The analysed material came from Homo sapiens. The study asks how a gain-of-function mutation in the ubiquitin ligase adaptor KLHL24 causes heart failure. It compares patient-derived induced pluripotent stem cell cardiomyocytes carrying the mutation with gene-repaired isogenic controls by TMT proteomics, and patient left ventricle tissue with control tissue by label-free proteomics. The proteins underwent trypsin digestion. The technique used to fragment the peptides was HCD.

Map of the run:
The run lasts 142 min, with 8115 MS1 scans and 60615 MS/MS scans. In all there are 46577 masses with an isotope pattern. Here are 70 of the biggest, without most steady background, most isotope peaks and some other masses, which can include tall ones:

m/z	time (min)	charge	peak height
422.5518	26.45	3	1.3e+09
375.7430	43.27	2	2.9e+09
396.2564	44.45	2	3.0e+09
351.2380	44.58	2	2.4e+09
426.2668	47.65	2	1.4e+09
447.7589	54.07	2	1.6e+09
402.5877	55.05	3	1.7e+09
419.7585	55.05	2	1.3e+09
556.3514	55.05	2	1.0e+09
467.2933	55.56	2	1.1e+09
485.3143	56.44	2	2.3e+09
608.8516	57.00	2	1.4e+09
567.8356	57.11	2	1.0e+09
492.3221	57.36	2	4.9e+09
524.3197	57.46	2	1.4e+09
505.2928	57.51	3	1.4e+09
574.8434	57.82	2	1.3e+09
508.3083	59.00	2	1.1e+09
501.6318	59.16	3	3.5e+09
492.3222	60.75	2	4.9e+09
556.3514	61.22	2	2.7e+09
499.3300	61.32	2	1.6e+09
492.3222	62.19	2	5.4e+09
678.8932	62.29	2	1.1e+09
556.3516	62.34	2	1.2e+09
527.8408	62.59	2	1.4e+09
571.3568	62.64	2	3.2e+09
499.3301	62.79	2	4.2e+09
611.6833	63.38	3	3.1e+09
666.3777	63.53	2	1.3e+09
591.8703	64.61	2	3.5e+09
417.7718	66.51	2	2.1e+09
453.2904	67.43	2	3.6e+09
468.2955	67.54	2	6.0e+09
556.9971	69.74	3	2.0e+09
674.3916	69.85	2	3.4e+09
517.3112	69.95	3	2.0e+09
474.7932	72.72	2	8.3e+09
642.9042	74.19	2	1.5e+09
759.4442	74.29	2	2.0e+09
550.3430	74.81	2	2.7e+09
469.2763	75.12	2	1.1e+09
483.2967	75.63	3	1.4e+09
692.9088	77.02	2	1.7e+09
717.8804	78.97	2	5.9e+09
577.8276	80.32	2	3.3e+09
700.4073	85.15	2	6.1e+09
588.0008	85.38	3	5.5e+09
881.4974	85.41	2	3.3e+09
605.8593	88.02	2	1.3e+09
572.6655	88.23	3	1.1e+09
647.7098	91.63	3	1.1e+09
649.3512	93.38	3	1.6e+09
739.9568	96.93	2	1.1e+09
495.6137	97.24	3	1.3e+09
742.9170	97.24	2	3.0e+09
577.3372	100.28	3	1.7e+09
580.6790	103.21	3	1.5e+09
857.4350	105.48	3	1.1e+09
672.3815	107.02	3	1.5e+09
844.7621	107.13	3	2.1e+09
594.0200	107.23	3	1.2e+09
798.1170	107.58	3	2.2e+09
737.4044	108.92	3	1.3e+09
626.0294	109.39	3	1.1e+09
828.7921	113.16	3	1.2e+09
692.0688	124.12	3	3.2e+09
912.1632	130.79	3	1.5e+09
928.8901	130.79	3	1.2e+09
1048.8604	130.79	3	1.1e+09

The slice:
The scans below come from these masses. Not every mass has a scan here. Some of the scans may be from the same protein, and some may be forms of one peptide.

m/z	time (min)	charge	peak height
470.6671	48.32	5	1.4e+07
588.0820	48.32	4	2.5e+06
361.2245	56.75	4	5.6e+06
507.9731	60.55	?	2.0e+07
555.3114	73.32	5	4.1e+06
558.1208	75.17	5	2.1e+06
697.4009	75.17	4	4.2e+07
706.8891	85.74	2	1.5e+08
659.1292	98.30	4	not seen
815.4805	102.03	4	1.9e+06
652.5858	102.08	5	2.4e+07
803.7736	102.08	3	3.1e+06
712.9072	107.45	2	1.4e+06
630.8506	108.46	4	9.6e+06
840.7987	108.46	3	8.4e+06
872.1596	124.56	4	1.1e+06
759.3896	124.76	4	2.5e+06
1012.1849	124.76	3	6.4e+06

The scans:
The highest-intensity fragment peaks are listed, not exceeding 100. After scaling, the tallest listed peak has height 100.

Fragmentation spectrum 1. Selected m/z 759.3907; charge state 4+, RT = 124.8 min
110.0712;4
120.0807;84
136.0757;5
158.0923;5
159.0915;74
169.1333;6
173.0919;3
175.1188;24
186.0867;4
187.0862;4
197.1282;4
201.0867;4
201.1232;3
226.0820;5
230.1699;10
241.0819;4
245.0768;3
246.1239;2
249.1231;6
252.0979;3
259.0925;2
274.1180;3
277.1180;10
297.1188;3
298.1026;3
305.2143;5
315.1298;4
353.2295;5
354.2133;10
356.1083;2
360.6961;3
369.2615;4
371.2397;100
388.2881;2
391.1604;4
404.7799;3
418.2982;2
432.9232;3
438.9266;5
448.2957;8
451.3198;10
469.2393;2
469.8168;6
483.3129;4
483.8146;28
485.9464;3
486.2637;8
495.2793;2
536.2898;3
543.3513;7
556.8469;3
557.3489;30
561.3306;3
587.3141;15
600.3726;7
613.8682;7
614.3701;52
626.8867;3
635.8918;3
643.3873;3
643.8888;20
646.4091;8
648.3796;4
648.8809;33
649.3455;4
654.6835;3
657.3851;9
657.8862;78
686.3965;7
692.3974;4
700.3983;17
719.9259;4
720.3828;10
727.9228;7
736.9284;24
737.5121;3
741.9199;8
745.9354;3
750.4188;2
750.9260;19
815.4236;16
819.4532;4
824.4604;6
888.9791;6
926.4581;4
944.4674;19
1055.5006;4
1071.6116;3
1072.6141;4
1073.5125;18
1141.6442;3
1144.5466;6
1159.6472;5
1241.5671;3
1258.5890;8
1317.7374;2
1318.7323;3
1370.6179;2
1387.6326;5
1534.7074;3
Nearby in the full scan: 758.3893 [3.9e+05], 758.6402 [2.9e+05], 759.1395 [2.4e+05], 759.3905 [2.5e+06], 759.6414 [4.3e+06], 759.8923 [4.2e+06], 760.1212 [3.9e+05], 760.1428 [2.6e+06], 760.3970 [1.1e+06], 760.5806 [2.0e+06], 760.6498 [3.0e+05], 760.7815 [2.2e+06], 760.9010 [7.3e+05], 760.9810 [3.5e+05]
Peak labels: [(175.1188, "y1 +R"), (371.2397, "y3 +PV"), (486.2637, "y4 +D"), (587.3141, "y5 +T"), (700.3983, "y6 +L"), (815.4236, "y7 +D"), (944.4674, "y8 +E"), (1073.5125, "y9 +E"), (1144.5466, "y10 +A"), (1258.5890, "y11 +N"), (1387.6326, "y12 +E"), (1534.7074, "y13 +F"), (737.5121, "b1 +[TMTpro]-K[TMTpro]"), (369.2615, "b1^2"), (404.7799, "b2^2 +A"), (448.2957, "b3^2 +S"), (483.8146, "b4^2 +A"), (557.3489, "b5^2 +F"), (614.3701, "b6^2 +N"), (657.8862, "b7^2 +S"), (750.9260, "b8^2 +W"), (824.4604, "b9^2 +F"), (888.9791, "b10^2 +E"), (158.0923, "y1-NH3"), (353.2295, "y3-H2O"), (354.2133, "y3-NH3"), (469.2393, "y4-NH3"), (926.4581, "y8-H2O"), (1055.5006, "y9-H2O"), (1241.5671, "y11-NH3"), (1370.6179, "y12-NH3"), (648.8809, "b7-H2O^2"), (741.9199, "b8-H2O^2"), (169.1333, "internal PV-CO"), (173.0919, "internal AE-CO"), (186.0867, "internal NA"), (197.1282, "internal PV"), (201.0867, "internal AE"), (241.0819, "internal EE-H2O"), (245.0768, "internal ED"), (246.1239, "internal SW-CO"), (249.1231, "internal FE-CO"), (259.0925, "internal EE"), (274.1180, "internal SW"), (277.1180, "internal FE"), (297.1188, "internal ENA-H2O"), (315.1298, "internal ENA"), (391.1604, "internal FEN"), (120.0807, "imm(F)"), (159.0915, "imm(W)"), (305.2143, "cleaved tag")]
ID: [TMTpro]-K[TMTpro]ASAFNSWFENAEEDLTDPVR
Estimated probability: 0.99
Protein: Spectrin alpha chain, non-erythrocytic 1 (SPTAN1, Q13813)

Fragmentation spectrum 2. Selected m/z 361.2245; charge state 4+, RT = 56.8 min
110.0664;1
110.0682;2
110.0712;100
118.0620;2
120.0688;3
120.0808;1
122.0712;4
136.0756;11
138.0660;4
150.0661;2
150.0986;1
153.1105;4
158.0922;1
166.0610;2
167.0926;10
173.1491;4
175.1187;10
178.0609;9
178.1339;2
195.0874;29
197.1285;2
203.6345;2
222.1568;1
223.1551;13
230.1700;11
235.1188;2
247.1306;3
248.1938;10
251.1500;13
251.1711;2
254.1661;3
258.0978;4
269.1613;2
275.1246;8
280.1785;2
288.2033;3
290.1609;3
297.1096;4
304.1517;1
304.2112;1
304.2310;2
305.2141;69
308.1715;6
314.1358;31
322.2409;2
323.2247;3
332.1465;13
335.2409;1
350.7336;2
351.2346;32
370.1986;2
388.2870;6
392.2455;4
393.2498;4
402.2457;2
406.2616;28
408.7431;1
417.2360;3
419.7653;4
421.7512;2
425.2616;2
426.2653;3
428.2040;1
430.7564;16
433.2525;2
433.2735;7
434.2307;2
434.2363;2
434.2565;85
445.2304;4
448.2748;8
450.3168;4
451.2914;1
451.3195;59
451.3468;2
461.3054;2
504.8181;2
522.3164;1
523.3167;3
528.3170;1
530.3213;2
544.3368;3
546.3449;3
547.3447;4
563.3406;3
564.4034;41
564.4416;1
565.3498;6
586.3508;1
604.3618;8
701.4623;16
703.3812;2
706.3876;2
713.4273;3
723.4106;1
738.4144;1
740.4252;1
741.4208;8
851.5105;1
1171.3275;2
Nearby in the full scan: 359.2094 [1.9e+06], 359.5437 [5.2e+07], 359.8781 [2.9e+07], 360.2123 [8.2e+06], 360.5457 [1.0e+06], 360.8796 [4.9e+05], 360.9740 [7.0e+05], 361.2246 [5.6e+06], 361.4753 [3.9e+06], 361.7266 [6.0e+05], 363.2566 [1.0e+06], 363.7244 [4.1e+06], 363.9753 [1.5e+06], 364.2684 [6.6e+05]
Peak labels: [(451.3195, "y1 +K[TMTpro]"), (564.4034, "y2 +L"), (701.4623, "y3 +H"), (351.2346, "y3^2"), (419.7653, "y4^2 +H"), (280.1785, "y4^3"), (448.2748, "y5^2 +G"), (504.8181, "y6^2 +I"), (434.2565, "b1 +[TMTpro]-E"), (547.3447, "b2 +I"), (604.3618, "b3 +G"), (741.4208, "b4 +H"), (586.3508, "b3-H2O"), (723.4106, "b4-H2O"), (406.2616, "a1"), (713.4273, "a4"), (167.0926, "internal GH-CO"), (195.0874, "internal GH"), (223.1551, "internal HL-CO"), (247.1306, "internal HH-CO"), (251.1500, "internal HL"), (275.1246, "internal HH"), (308.1715, "internal IGH"), (332.1465, "internal GHH"), (445.2304, "internal IGHH"), (110.0712, "imm(H)"), (305.2141, "cleaved tag")]
ID: [TMTpro]-EIGHHLK[TMTpro]
Estimated probability: 0.99
Protein: Endophilin-A3 (SH3GL3, Q99963)

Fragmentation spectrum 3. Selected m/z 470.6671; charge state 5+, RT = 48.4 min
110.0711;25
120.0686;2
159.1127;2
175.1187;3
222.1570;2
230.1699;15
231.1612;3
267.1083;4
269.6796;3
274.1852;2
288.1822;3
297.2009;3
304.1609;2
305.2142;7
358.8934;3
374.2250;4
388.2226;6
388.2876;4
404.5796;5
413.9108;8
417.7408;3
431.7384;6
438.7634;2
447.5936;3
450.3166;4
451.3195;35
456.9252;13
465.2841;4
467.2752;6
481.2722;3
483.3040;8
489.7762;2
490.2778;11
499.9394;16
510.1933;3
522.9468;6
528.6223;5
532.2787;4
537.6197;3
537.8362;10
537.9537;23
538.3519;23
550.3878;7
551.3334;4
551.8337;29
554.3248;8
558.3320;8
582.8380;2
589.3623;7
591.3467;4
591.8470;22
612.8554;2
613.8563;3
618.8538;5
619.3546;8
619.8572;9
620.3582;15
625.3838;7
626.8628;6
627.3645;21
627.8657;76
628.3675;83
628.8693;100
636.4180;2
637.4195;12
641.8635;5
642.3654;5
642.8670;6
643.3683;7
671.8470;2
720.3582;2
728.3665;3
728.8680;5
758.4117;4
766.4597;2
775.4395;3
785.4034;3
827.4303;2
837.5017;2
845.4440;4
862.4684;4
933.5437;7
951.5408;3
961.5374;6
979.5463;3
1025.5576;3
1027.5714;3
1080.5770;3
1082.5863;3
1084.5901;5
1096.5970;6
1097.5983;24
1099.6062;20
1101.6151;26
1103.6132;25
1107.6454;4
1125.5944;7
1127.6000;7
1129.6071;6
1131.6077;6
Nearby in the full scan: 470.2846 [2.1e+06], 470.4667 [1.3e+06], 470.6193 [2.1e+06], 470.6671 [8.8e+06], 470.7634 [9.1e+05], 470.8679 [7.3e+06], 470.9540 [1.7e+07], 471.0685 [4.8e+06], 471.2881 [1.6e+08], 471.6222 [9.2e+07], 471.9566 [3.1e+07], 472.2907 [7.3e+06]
Peak labels: [(451.3195, "y1 +K[TMTpro]"), (538.3519, "y2 +S"), (269.6796, "y2^2"), (625.3838, "y3 +S"), (483.3040, "b3^2 +[TMTpro]-K[TMTpro]NN"), (551.8337, "b4^2 +H"), (620.3582, "b5^2 +H"), (413.9108, "b5^3"), (456.9252, "b6^3 +E"), (499.9394, "b7^3 +E"), (537.9537, "b8^3 +N"), (510.1933, "internal HEEN"), (110.0711, "imm(H)"), (305.2142, "cleaved tag")]
ID: [TMTpro]-K[TMTpro]NNHHEENISSK[TMTpro]
Estimated probability: 0.99
Protein: Spectrin alpha chain, non-erythrocytic 1 (SPTAN1, Q13813)
Probably mixed in: [TMTpro]-RNAESVK[TMTpro], 3+, precursor 471.29. Ions: y2 550.3878, y3 637.4195, y4 766.4597, b4 775.4395, y5 837.5017, b5 862.4684, y6 951.5408, b6 961.5374

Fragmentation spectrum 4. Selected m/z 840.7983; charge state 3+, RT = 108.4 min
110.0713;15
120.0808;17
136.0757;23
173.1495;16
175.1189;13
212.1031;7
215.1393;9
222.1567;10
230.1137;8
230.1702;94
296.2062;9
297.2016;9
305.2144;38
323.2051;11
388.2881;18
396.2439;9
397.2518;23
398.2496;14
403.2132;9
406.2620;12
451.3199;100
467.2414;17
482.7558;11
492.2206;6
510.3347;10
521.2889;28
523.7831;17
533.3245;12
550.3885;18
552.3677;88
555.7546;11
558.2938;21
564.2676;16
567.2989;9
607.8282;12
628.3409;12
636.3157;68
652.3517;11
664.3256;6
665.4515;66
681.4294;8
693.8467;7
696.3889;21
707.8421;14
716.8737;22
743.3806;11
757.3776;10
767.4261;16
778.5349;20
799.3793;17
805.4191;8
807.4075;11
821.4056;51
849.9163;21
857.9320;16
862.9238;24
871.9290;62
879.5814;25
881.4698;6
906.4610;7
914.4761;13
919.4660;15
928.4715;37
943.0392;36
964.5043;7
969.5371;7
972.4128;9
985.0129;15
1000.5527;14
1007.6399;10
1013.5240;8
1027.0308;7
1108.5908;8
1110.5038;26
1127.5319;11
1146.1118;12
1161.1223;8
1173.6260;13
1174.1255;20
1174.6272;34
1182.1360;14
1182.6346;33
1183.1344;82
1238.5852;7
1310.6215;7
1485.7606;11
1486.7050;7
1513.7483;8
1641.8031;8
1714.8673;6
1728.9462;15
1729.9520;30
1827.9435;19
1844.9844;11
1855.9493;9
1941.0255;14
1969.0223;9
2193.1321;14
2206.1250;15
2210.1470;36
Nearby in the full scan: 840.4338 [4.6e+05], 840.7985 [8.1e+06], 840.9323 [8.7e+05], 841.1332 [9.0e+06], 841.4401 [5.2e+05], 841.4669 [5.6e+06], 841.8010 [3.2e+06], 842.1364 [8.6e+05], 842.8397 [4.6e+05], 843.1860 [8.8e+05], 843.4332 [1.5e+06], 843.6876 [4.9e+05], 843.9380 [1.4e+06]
Peak labels: [(451.3199, "y1 +K[TMTpro]"), (552.3677, "y2 +T"), (665.4515, "y3 +L"), (778.5349, "y4 +L"), (879.5814, "y5 +T"), (1007.6399, "y6 +Q"), (943.0392, "y14^2"), (1000.5527, "y15^2 +D"), (406.2620, "b1 +[TMTpro]-T"), (521.2889, "b2 +D"), (636.3157, "b3 +D"), (799.3793, "b4 +Y"), (1127.5319, "b7 +GRD"), (564.2676, "b7^2"), (664.3256, "b9^2 +LS"), (707.8421, "b10^2 +S"), (1513.7483, "b11 +V"), (757.3776, "b11^2"), (1641.8031, "b12 +Q"), (821.4056, "b12^2"), (871.9290, "b13^2 +T"), (1855.9493, "b14 +L"), (928.4715, "b14^2"), (1969.0223, "b15 +L"), (985.0129, "b15^2"), (1110.5038, "b7-NH3"), (555.7546, "b7-NH3^2"), (1310.6215, "b9-NH3"), (862.9238, "b13-H2O^2"), (919.4660, "b14-H2O^2"), (1027.0308, "b16-NH3^2"), (1827.9435, "a14"), (1941.0255, "a15"), (212.1031, "internal QT-H2O"), (215.1393, "internal TL"), (230.1137, "internal QT"), (492.2206, "internal DYGR"), (136.0757, "imm(Y)"), (305.2144, "cleaved tag")]
ID: [TMTpro]-TDDYGRDLSSVQTLLTK[TMTpro]
Estimated probability: 0.99
Protein: Spectrin alpha chain, non-erythrocytic 1 (SPTAN1, Q13813)

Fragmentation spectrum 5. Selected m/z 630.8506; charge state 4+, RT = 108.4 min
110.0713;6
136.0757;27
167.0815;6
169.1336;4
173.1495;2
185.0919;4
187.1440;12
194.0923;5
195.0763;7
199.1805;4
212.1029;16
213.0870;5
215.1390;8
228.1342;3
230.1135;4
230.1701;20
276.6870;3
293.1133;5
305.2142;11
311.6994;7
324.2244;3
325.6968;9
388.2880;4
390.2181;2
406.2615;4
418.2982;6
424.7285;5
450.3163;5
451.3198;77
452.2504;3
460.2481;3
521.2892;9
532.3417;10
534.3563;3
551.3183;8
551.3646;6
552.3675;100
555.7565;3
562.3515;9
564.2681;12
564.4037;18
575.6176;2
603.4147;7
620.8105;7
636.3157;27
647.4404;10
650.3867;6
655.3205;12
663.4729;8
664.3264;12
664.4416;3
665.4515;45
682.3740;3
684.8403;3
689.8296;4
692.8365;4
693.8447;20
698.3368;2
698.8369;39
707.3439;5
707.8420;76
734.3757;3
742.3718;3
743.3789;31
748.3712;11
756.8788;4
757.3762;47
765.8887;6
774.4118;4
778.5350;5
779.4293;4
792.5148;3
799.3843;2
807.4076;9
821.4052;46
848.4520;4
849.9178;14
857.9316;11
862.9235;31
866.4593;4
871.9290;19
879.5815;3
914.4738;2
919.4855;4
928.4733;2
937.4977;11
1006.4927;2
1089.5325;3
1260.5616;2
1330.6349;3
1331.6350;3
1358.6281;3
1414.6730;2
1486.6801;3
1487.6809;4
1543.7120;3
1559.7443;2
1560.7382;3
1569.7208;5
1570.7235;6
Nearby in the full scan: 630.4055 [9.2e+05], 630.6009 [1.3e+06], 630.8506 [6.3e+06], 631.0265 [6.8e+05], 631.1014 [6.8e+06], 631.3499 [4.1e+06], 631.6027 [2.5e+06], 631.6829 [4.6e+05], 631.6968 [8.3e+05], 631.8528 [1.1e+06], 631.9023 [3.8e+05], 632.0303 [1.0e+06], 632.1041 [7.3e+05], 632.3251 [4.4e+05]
The same neutral mass as scan 4, in a different charge state and at about the same time. Shared peaks include scan 4's b12^2, b13^2, b14^2, y1, y2, y3, y4 and y5.
Peak labels: [(451.3198, "y1 +K[TMTpro]"), (552.3675, "y2 +T"), (276.6870, "y2^2"), (665.4515, "y3 +L"), (778.5350, "y4 +L"), (879.5815, "y5 +T"), (406.2615, "b1 +[TMTpro]-T"), (521.2892, "b2 +D"), (636.3157, "b3 +D"), (799.3843, "b4 +Y"), (564.2681, "b7^2 +GRD"), (620.8105, "b8^2 +L"), (664.3264, "b9^2 +S"), (1414.6730, "b10 +S"), (707.8420, "b10^2"), (757.3762, "b11^2 +V"), (821.4052, "b12^2 +Q"), (871.9290, "b13^2 +T"), (928.4733, "b14^2 +L"), (534.3563, "y2-H2O"), (647.4404, "y3-H2O"), (324.2244, "y3-H2O^2"), (555.7565, "b7-NH3^2"), (655.3205, "b9-H2O^2"), (698.8369, "b10-H2O^2"), (748.3712, "b11-H2O^2"), (862.9235, "b13-H2O^2"), (187.1440, "internal TL-CO"), (212.1029, "internal QT-H2O"), (215.1390, "internal TL"), (228.1342, "internal VQ"), (230.1135, "internal QT"), (136.0757, "imm(Y)"), (305.2142, "cleaved tag")]
ID: [TMTpro]-TDDYGRDLSSVQTLLTK[TMTpro]
Estimated probability: 0.99
Protein: Spectrin alpha chain, non-erythrocytic 1 (SPTAN1, Q13813)
Probably mixed in: [TMTpro]-M[Oxidation]VVESAYEVIK[TMTpro], 3+, precursor 631.36. Ions: b2 551.3183, y2 564.4037, b3 650.3867, y3 663.4729, b4 779.4293, y4 792.5148, b5 866.4593, b6 937.4977

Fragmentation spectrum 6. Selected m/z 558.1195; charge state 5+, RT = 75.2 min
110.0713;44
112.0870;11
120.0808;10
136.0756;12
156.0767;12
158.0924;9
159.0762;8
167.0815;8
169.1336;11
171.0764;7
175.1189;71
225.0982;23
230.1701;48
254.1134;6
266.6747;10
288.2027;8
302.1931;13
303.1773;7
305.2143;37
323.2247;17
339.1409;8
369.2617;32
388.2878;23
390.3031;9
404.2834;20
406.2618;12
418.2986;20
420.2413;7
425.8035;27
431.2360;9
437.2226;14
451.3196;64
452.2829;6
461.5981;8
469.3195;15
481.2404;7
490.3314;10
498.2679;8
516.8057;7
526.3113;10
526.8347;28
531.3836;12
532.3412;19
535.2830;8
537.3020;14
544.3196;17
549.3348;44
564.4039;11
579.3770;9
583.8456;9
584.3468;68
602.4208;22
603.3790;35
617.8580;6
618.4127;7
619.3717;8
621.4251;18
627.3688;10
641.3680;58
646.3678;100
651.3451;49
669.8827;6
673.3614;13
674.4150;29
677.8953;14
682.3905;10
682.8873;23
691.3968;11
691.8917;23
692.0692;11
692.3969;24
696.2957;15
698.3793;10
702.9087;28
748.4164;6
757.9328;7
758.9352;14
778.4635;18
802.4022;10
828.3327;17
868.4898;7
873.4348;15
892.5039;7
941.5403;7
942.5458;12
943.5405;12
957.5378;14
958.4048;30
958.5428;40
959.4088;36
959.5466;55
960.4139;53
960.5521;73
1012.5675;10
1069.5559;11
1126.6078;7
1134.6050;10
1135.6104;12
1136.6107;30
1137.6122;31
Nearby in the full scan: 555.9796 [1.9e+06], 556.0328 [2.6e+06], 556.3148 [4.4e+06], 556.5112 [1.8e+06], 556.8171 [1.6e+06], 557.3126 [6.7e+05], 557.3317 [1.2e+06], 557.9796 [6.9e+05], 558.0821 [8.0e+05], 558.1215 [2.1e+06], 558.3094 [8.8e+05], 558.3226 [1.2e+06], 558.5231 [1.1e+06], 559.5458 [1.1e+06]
Peak labels: [(175.1189, "y1 +R"), (303.1773, "y2 +Q"), (431.2360, "y3 +Q"), (544.3196, "y4 +I"), (673.3614, "y5 +E"), (802.4022, "y6 +E"), (617.8580, "y7^2 +K[TMTpro]"), (646.3678, "y8^2 +G"), (702.9087, "y9^2 +I"), (369.2617, "b1^2 +[TMTpro]-K[TMTpro]"), (425.8035, "b2^2 +L"), (469.3195, "b3^2 +S"), (526.8347, "b4^2 +D"), (584.3468, "b5^2 +D"), (641.3680, "b6^2 +N"), (691.8917, "b7^2 +T"), (158.0924, "y1-NH3"), (526.3113, "y4-H2O"), (682.8873, "b7-H2O^2"), (619.3717, "internal GK[TMTpro]E"), (691.3968, "internal K[TMTpro]EE"), (748.4164, "internal GK[TMTpro]EE"), (112.0870, "imm(R-NH3)"), (305.2143, "cleaved tag"), (692.3969, "b7^2 iso1")]
ID: [TMTpro]-K[TMTpro]LSDDNTIGK[TMTpro]EEIQQR
Estimated probability: 0.90
Protein: Spectrin alpha chain, non-erythrocytic 1 (SPTAN1, Q13813)

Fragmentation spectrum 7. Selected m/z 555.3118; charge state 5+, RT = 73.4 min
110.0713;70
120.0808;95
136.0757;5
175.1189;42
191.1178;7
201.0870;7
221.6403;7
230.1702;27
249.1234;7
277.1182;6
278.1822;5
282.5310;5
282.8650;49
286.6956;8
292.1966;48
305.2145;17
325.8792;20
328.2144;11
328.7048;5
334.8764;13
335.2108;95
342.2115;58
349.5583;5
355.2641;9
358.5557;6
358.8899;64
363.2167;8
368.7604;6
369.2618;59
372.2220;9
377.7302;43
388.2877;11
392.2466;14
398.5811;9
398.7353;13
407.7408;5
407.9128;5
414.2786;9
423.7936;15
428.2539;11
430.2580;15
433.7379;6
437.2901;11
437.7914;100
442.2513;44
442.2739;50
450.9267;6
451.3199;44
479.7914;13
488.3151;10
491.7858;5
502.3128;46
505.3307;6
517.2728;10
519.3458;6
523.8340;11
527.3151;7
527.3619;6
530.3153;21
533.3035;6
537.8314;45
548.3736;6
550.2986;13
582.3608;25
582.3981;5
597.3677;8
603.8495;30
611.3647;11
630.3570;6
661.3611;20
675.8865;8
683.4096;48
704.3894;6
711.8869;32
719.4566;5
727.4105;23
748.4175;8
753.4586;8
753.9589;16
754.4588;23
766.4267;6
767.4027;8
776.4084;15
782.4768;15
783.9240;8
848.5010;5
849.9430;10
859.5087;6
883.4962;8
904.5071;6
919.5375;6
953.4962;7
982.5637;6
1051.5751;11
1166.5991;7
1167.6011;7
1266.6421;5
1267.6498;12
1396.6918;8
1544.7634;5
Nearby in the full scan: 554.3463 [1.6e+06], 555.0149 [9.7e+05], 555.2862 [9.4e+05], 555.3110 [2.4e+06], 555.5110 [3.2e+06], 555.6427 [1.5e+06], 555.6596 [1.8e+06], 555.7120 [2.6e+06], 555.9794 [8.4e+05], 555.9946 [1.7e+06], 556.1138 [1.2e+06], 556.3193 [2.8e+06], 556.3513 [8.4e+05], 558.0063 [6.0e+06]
Peak labels: [(175.1189, "y1 +R"), (859.5087, "y4 +HK[TMTpro]D"), (430.2580, "y4^2"), (479.7914, "y5^2 +V"), (530.3153, "y6^2 +T"), (603.8495, "y7^2 +F"), (661.3611, "y8^2 +D"), (711.8869, "y9^2 +T"), (776.4084, "y10^2 +E"), (849.9430, "y11^2 +F"), (369.2618, "b1^2 +[TMTpro]-K[TMTpro]"), (437.7914, "b2^2 +H"), (292.1966, "b2^3"), (502.3128, "b3^2 +E"), (335.2108, "b3^3"), (537.8314, "b4^2 +A"), (358.8899, "b4^3"), (611.3647, "b5^2 +F"), (407.9128, "b5^3"), (675.8865, "b6^2 +E"), (450.9267, "b6^3"), (783.9240, "b8^2 +TD"), (767.4027, "y10-H2O^2"), (201.0870, "internal EA"), (249.1234, "internal FT"), (277.1182, "internal FE"), (110.0713, "imm(H)"), (120.0808, "imm(F)"), (305.2145, "cleaved tag")]
ID: [TMTpro]-K[TMTpro]HEAFETDFTVHK[TMTpro]DR
Estimated probability: 0.99
Protein: Spectrin alpha chain, non-erythrocytic 1 (SPTAN1, Q13813)

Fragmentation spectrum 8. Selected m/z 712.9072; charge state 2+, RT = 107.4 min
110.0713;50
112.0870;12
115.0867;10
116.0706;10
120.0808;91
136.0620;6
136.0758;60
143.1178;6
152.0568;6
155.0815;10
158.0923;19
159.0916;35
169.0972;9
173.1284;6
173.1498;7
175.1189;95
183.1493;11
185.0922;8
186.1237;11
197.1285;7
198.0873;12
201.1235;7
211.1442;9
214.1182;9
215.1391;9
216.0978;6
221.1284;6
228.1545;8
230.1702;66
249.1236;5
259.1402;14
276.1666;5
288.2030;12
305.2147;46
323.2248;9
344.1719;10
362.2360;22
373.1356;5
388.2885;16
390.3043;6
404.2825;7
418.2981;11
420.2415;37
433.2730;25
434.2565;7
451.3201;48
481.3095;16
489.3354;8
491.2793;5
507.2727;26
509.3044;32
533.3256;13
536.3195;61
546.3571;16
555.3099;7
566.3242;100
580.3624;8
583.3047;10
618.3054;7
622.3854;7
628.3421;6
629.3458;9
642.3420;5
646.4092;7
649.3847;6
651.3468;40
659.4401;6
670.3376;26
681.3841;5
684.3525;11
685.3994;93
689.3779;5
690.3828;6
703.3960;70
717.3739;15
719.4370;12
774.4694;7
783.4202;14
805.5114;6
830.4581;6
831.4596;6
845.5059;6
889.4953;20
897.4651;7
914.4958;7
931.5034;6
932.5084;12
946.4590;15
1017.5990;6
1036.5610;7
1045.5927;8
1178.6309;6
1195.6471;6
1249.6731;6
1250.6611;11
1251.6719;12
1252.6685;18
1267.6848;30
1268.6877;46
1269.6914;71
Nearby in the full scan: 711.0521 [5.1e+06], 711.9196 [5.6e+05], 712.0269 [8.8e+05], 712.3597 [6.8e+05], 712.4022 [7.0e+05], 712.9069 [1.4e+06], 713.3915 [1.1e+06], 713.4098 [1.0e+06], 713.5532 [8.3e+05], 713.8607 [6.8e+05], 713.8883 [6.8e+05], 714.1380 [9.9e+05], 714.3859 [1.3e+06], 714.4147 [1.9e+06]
Peak labels: [(175.1189, "y1 +R"), (276.1666, "y2 +T"), (536.3195, "y4 +FI"), (651.3468, "y5 +D"), (433.2730, "b1 +[TMTpro]-Q"), (546.3571, "b2 +I"), (659.4401, "b3 +I"), (774.4694, "b4 +D"), (889.4953, "b5 +D"), (1036.5610, "b6 +F"), (158.0923, "y1-NH3"), (259.1402, "y2-NH3"), (112.0870, "imm(R-NH3)"), (120.0808, "imm(F)"), (305.2147, "cleaved tag")]
ID: [TMTpro]-QIIDDFITR
Estimated probability: 0.99
Protein: DnaJ homolog subfamily C member 16 (DNAJC16, Q9Y2G8)

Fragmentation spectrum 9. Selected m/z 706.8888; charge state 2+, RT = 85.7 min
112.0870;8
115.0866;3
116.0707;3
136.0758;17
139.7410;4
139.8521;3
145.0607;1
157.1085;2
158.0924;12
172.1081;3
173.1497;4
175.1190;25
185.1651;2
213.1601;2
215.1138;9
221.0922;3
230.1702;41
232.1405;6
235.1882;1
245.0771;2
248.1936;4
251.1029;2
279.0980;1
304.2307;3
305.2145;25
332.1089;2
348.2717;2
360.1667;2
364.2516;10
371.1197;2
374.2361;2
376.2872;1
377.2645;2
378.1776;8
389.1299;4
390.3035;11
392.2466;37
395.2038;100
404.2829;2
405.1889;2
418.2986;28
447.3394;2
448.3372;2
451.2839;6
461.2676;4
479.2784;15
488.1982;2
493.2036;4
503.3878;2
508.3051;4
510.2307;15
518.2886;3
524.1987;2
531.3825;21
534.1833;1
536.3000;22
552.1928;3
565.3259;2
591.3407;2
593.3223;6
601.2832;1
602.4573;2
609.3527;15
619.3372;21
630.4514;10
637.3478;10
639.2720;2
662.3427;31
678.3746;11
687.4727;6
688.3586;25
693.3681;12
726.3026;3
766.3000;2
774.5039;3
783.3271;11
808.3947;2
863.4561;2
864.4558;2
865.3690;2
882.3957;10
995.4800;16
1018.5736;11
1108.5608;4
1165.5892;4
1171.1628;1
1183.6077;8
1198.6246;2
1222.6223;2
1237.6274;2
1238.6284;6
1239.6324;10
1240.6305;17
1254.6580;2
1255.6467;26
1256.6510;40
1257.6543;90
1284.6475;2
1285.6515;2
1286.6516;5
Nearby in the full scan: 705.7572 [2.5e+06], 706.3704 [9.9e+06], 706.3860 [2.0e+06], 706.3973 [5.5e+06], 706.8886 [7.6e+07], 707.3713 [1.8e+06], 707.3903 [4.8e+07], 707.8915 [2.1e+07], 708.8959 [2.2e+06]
Peak labels: [(175.1190, "y1 +R"), (232.1405, "y2 +G"), (395.2038, "y3 +Y"), (510.2307, "y4 +D"), (639.2720, "y5 +E"), (726.3026, "y6 +S"), (783.3271, "y7 +G"), (882.3957, "y8 +V"), (995.4800, "y9 +L"), (418.2986, "b1 +[TMTpro]-L"), (531.3825, "b2 +L"), (630.4514, "b3 +V"), (687.4727, "b4 +G"), (774.5039, "b5 +S"), (1018.5736, "b7 +ED"), (157.1085, "y1-H2O"), (158.0924, "y1-NH3"), (215.1138, "y2-NH3"), (378.1776, "y3-NH3"), (493.2036, "y4-NH3"), (766.3000, "y7-NH3"), (865.3690, "y8-NH3"), (390.3035, "a1"), (503.3878, "a2"), (602.4573, "a3"), (332.1089, "internal SED"), (389.1299, "internal GSED"), (112.0870, "imm(R-NH3)"), (136.0758, "imm(Y)"), (305.2145, "cleaved tag")]
ID: [TMTpro]-LLVGSEDYGR
Estimated probability: 0.99
Protein: Spectrin alpha chain, non-erythrocytic 1 (SPTAN1, Q13813)

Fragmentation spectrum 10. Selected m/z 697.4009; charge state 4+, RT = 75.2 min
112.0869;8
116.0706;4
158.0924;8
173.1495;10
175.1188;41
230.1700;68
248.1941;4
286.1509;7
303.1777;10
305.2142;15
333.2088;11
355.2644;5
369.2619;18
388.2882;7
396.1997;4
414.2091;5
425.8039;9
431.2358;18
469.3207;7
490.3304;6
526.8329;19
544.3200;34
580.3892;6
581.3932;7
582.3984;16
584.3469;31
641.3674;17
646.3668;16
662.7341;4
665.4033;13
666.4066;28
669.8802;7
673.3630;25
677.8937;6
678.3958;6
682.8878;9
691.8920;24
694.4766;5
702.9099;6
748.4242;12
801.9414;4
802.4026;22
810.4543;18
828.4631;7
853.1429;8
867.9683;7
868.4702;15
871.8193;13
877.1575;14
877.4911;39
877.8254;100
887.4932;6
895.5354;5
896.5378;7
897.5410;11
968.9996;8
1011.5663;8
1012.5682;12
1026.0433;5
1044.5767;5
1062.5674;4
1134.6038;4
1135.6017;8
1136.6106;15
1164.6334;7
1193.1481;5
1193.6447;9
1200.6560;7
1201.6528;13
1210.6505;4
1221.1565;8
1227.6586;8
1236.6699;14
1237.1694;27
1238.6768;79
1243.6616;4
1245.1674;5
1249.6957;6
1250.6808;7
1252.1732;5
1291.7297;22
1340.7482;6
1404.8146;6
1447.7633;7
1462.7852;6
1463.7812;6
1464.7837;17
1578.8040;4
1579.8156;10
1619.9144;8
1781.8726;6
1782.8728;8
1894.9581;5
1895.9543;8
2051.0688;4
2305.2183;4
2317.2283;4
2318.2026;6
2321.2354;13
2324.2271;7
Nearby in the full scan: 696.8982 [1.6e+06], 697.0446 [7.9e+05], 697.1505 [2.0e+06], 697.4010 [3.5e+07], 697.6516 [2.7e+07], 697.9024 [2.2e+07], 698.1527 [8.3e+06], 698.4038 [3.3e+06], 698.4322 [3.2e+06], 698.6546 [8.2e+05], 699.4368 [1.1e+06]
The same neutral mass as scan 6, at another charge and at about the same time. The peaks in common include that scan's y1, y2, y3, y4, y5, y6, y8^2 and y9^2.
Peak labels: [(175.1188, "y1 +R"), (303.1777, "y2 +Q"), (431.2358, "y3 +Q"), (544.3200, "y4 +I"), (673.3630, "y5 +E"), (802.4026, "y6 +E"), (1291.7297, "y8 +GK[TMTpro]"), (646.3668, "y8^2"), (1404.8146, "y9 +I"), (702.9099, "y9^2"), (1619.9144, "y11 +NT"), (810.4543, "y11^2"), (867.9683, "y12^2 +D"), (968.9996, "y14^2 +SD"), (369.2619, "b1^2 +[TMTpro]-K[TMTpro]"), (425.8039, "b2^2 +L"), (469.3207, "b3^2 +S"), (526.8329, "b4^2 +D"), (584.3469, "b5^2 +D"), (641.3674, "b6^2 +N"), (691.8920, "b7^2 +T"), (158.0924, "y1-NH3"), (286.1509, "y2-NH3"), (414.2091, "y3-NH3"), (801.9414, "y11-NH3^2"), (682.8878, "b7-H2O^2"), (112.0869, "imm(R-NH3)"), (305.2142, "cleaved tag")]
ID: [TMTpro]-K[TMTpro]LSDDNTIGK[TMTpro]EEIQQR
Estimated probability: 0.99
Protein: Spectrin alpha chain, non-erythrocytic 1 (SPTAN1, Q13813)

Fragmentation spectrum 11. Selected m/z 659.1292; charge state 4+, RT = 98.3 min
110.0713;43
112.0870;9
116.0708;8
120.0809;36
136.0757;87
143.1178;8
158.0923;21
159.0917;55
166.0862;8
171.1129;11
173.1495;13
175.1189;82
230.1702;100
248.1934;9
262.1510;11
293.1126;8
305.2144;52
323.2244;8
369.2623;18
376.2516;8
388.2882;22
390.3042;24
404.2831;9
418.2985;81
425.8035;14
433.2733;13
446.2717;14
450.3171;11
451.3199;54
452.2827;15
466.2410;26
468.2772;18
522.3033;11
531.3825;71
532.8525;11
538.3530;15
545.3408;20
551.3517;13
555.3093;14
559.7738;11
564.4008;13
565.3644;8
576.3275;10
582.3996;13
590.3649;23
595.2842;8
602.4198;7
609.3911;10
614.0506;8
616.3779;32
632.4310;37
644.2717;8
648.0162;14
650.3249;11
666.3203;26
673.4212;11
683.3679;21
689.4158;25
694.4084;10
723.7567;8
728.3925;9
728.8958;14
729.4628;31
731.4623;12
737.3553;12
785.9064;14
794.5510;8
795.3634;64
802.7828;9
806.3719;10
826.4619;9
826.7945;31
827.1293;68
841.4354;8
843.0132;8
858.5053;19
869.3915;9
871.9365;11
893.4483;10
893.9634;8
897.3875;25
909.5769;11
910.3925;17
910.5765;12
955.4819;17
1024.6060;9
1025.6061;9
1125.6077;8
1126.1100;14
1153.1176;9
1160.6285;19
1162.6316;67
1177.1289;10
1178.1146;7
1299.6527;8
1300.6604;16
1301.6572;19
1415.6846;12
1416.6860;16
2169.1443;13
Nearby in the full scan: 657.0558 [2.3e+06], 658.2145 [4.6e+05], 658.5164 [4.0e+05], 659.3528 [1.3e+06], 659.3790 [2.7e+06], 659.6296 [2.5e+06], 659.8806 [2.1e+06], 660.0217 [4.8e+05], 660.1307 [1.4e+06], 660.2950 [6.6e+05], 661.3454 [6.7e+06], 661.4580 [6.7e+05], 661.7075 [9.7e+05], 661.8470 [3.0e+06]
Peak labels: no assignments
ID: no reliable match

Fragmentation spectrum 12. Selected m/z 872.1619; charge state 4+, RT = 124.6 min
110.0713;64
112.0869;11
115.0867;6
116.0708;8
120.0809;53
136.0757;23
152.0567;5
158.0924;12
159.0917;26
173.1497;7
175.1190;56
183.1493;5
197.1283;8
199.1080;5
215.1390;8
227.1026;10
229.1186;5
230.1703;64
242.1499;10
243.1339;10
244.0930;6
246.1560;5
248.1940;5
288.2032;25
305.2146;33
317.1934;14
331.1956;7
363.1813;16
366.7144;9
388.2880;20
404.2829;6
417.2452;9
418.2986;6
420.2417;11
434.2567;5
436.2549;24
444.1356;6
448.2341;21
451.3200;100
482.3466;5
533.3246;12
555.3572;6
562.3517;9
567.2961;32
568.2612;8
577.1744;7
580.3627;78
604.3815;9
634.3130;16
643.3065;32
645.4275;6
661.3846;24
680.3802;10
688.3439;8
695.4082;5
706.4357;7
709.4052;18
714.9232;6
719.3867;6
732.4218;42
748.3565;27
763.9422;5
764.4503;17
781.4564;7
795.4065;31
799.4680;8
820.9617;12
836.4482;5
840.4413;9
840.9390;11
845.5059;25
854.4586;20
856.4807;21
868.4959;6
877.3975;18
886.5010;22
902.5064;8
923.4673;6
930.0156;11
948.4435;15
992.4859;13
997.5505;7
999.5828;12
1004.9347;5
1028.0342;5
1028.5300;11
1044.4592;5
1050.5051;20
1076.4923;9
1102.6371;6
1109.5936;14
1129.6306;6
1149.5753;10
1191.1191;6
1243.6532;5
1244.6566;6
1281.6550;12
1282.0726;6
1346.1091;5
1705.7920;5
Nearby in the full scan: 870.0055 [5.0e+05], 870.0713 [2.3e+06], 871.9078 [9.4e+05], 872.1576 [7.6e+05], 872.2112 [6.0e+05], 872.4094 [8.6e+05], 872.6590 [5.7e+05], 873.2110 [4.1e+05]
Peak labels: [(175.1190, "y1 +R"), (246.1560, "y2 +A"), (317.1934, "y3 +A"), (448.2341, "y4 +M"), (634.3130, "y5 +W"), (748.3565, "y6 +N"), (877.3975, "y7 +E"), (948.4435, "y8 +A"), (1076.4923, "y9 +Q"), (1346.1091, "y22^2"), (436.2549, "b1 +[TMTpro]-M"), (567.2961, "b2 +M"), (680.3802, "b3 +L"), (795.4065, "b4 +D"), (923.4673, "b5 +Q"), (158.0924, "y1-NH3"), (1044.4592, "y17-NH3^2"), (110.0713, "imm(H)"), (112.0869, "imm(R-NH3)"), (120.0809, "imm(F)"), (159.0917, "imm(W)"), (305.2146, "cleaved tag")]
ID: [TMTpro]-MMLDQCLELQLFHRDCEQAENWMAAR
Estimated probability: 0.99
Protein: Spectrin alpha chain, non-erythrocytic 1 (SPTAN1, Q13813)

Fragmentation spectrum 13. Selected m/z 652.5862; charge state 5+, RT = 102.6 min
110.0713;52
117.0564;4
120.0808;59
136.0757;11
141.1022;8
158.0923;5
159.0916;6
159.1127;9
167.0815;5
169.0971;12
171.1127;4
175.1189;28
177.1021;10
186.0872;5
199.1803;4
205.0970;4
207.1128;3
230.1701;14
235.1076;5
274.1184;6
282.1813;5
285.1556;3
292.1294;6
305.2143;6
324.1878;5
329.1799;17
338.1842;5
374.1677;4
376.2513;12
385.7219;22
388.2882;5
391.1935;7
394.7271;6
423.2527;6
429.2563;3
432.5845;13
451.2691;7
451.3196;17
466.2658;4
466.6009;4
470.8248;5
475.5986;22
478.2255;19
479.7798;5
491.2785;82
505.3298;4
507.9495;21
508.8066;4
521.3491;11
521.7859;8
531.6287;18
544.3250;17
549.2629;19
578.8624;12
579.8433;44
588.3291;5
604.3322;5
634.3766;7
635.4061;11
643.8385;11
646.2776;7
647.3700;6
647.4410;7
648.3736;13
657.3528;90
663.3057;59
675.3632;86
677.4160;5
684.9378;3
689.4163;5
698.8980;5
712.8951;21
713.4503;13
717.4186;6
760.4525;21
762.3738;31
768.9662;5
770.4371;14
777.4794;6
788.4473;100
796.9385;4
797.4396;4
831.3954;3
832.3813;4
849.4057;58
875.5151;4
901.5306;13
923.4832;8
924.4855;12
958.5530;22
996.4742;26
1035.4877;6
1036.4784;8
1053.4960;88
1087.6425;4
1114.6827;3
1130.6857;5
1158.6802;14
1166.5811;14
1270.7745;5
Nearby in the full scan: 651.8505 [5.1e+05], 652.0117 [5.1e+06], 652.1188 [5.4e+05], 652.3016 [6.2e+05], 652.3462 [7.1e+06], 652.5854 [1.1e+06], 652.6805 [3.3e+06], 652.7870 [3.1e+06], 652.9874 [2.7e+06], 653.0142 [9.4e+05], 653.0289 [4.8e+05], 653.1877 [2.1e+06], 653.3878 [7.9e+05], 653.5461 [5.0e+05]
Peak labels: [(451.3196, "y1 +K[TMTpro]"), (470.8248, "y3^2 +GK[TMTpro]"), (521.3491, "y4^2 +T"), (578.8624, "y5^2 +D"), (635.4061, "y6^2 +L"), (684.9378, "y7^2 +V"), (713.4503, "y8^2 +G"), (777.4794, "y9^2 +Q"), (508.8066, "b6^2"), (1087.6425, "b7 +A"), (544.3250, "b7^2"), (1158.6802, "b8 +A"), (579.8433, "b8^2"), (648.3736, "b9^2 +H"), (432.5845, "b9^3"), (712.8951, "b10^2 +E"), (475.5986, "b10^3"), (507.9495, "b11^3 +P"), (796.9385, "b12^2 +A"), (531.6287, "b12^3"), (768.9662, "y9-NH3^2"), (1130.6857, "a8"), (282.1813, "internal PAI"), (285.1556, "internal QGV"), (110.0713, "imm(H)"), (305.2143, "cleaved tag"), (797.4396, "b12^2 iso1")]
ID: [TMTpro]-RLEAELAAHEPAIQGVLDTGK[TMTpro]K[TMTpro]
Estimated probability: 0.99
Protein: Spectrin alpha chain, non-erythrocytic 1 (SPTAN1, Q13813)
Probably mixed in: [TMTpro]-ADPSLLGFSVNASSER, 3+, precursor 652.01. Ions: y1 175.1189, y3 391.1935, y4 478.2255, b2 491.2785, y5 549.2629, b3 588.3291, y6 663.3057, b4 675.3632, y7 762.3738, b5 788.4473, y8 849.4057, b6 901.5306, b7 958.5530, y9 996.4742, y10 1053.4960, y11 1166.5811

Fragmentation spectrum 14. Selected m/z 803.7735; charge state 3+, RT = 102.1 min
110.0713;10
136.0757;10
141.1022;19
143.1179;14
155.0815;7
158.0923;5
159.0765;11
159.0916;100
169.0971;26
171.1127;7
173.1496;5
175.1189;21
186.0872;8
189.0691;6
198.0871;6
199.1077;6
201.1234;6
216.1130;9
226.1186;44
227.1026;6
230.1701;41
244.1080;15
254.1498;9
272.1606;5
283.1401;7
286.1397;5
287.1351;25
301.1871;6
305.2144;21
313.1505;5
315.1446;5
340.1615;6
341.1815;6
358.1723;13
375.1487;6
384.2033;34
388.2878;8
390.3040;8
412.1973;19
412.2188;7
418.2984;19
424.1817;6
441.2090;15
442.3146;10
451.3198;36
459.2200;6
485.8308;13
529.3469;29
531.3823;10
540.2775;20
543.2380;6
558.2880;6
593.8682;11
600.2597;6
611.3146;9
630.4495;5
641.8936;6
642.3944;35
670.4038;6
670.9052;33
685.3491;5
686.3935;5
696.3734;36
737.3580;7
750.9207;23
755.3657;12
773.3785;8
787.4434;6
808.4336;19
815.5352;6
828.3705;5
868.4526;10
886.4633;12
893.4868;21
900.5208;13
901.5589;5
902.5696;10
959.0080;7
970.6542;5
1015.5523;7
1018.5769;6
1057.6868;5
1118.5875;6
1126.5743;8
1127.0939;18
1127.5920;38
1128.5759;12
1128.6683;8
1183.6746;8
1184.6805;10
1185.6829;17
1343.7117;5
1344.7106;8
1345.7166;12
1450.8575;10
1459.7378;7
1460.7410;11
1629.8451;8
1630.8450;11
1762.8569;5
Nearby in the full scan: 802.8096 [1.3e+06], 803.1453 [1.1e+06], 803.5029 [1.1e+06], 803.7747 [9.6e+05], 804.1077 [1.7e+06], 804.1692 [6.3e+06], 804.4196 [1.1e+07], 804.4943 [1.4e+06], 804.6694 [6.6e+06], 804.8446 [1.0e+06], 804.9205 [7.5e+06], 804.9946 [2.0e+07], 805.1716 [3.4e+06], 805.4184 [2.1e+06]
Relative to scan 9, the neutral mass is about 996.54 Da heavier. Shared peaks include scan 9's b1, b2, b3, b7 and y1.
Peak labels: [(175.1189, "y1 +R"), (686.3935, "y6"), (787.4434, "y7 +T"), (900.5208, "y8 +L"), (1015.5523, "y9 +D"), (696.3734, "y12^2 +YGR"), (418.2984, "b1 +[TMTpro]-L"), (531.3823, "b2 +L"), (630.4495, "b3 +V"), (1018.5769, "b7"), (158.0923, "y1-NH3"), (390.3040, "a1"), (136.0757, "imm(Y)"), (305.2144, "cleaved tag")]
ID: [TMTpro]-LLVGSEDYGRDLTGVQNLR
Estimated probability: 0.90
Protein: Spectrin alpha chain, non-erythrocytic 1 (SPTAN1, Q13813)

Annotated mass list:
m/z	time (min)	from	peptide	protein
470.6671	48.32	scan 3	[TMTpro]-K[TMTpro]NNHHEENISSK[TMTpro]	SPTAN1
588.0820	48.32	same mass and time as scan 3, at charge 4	[TMTpro]-K[TMTpro]NNHHEENISSK[TMTpro]	SPTAN1
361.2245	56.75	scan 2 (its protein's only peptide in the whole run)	[TMTpro]-EIGHHLK[TMTpro]	SH3GL3 (rests on one peptide)
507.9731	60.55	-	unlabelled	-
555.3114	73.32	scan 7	[TMTpro]-K[TMTpro]HEAFETDFTVHK[TMTpro]DR	SPTAN1
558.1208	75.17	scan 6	[TMTpro]-K[TMTpro]LSDDNTIGK[TMTpro]EEIQQR	SPTAN1
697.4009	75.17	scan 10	[TMTpro]-K[TMTpro]LSDDNTIGK[TMTpro]EEIQQR	SPTAN1
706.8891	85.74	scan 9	[TMTpro]-LLVGSEDYGR	SPTAN1
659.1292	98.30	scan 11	unlabelled	-
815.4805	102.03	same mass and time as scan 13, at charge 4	[TMTpro]-RLEAELAAHEPAIQGVLDTGK[TMTpro]K[TMTpro]	SPTAN1
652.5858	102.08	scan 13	[TMTpro]-RLEAELAAHEPAIQGVLDTGK[TMTpro]K[TMTpro]	SPTAN1
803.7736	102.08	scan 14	[TMTpro]-LLVGSEDYGRDLTGVQNLR	SPTAN1
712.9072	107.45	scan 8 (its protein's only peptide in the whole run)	[TMTpro]-QIIDDFITR	DNAJC16 (rests on one peptide)
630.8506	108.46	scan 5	[TMTpro]-TDDYGRDLSSVQTLLTK[TMTpro]	SPTAN1
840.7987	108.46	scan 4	[TMTpro]-TDDYGRDLSSVQTLLTK[TMTpro]	SPTAN1
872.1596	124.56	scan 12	[TMTpro]-MMLDQCLELQLFHRDCEQAENWMAAR	SPTAN1
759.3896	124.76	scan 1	[TMTpro]-K[TMTpro]ASAFNSWFENAEEDLTDPVR	SPTAN1
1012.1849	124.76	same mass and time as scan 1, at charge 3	[TMTpro]-K[TMTpro]ASAFNSWFENAEEDLTDPVR	SPTAN1

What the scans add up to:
- Scans 1, 3, 4, 5, 6, 7, 9, 10, 12, 13 and 14: 9 peptides of Spectrin alpha chain, non-erythrocytic 1 (SPTAN1, Q13813). These scans cover residues 1439-1464, 1785-1803, 1808-1844, 1911-1925, 1939-1950, 2001-2017 and 2099-2119 of its 2472 residues.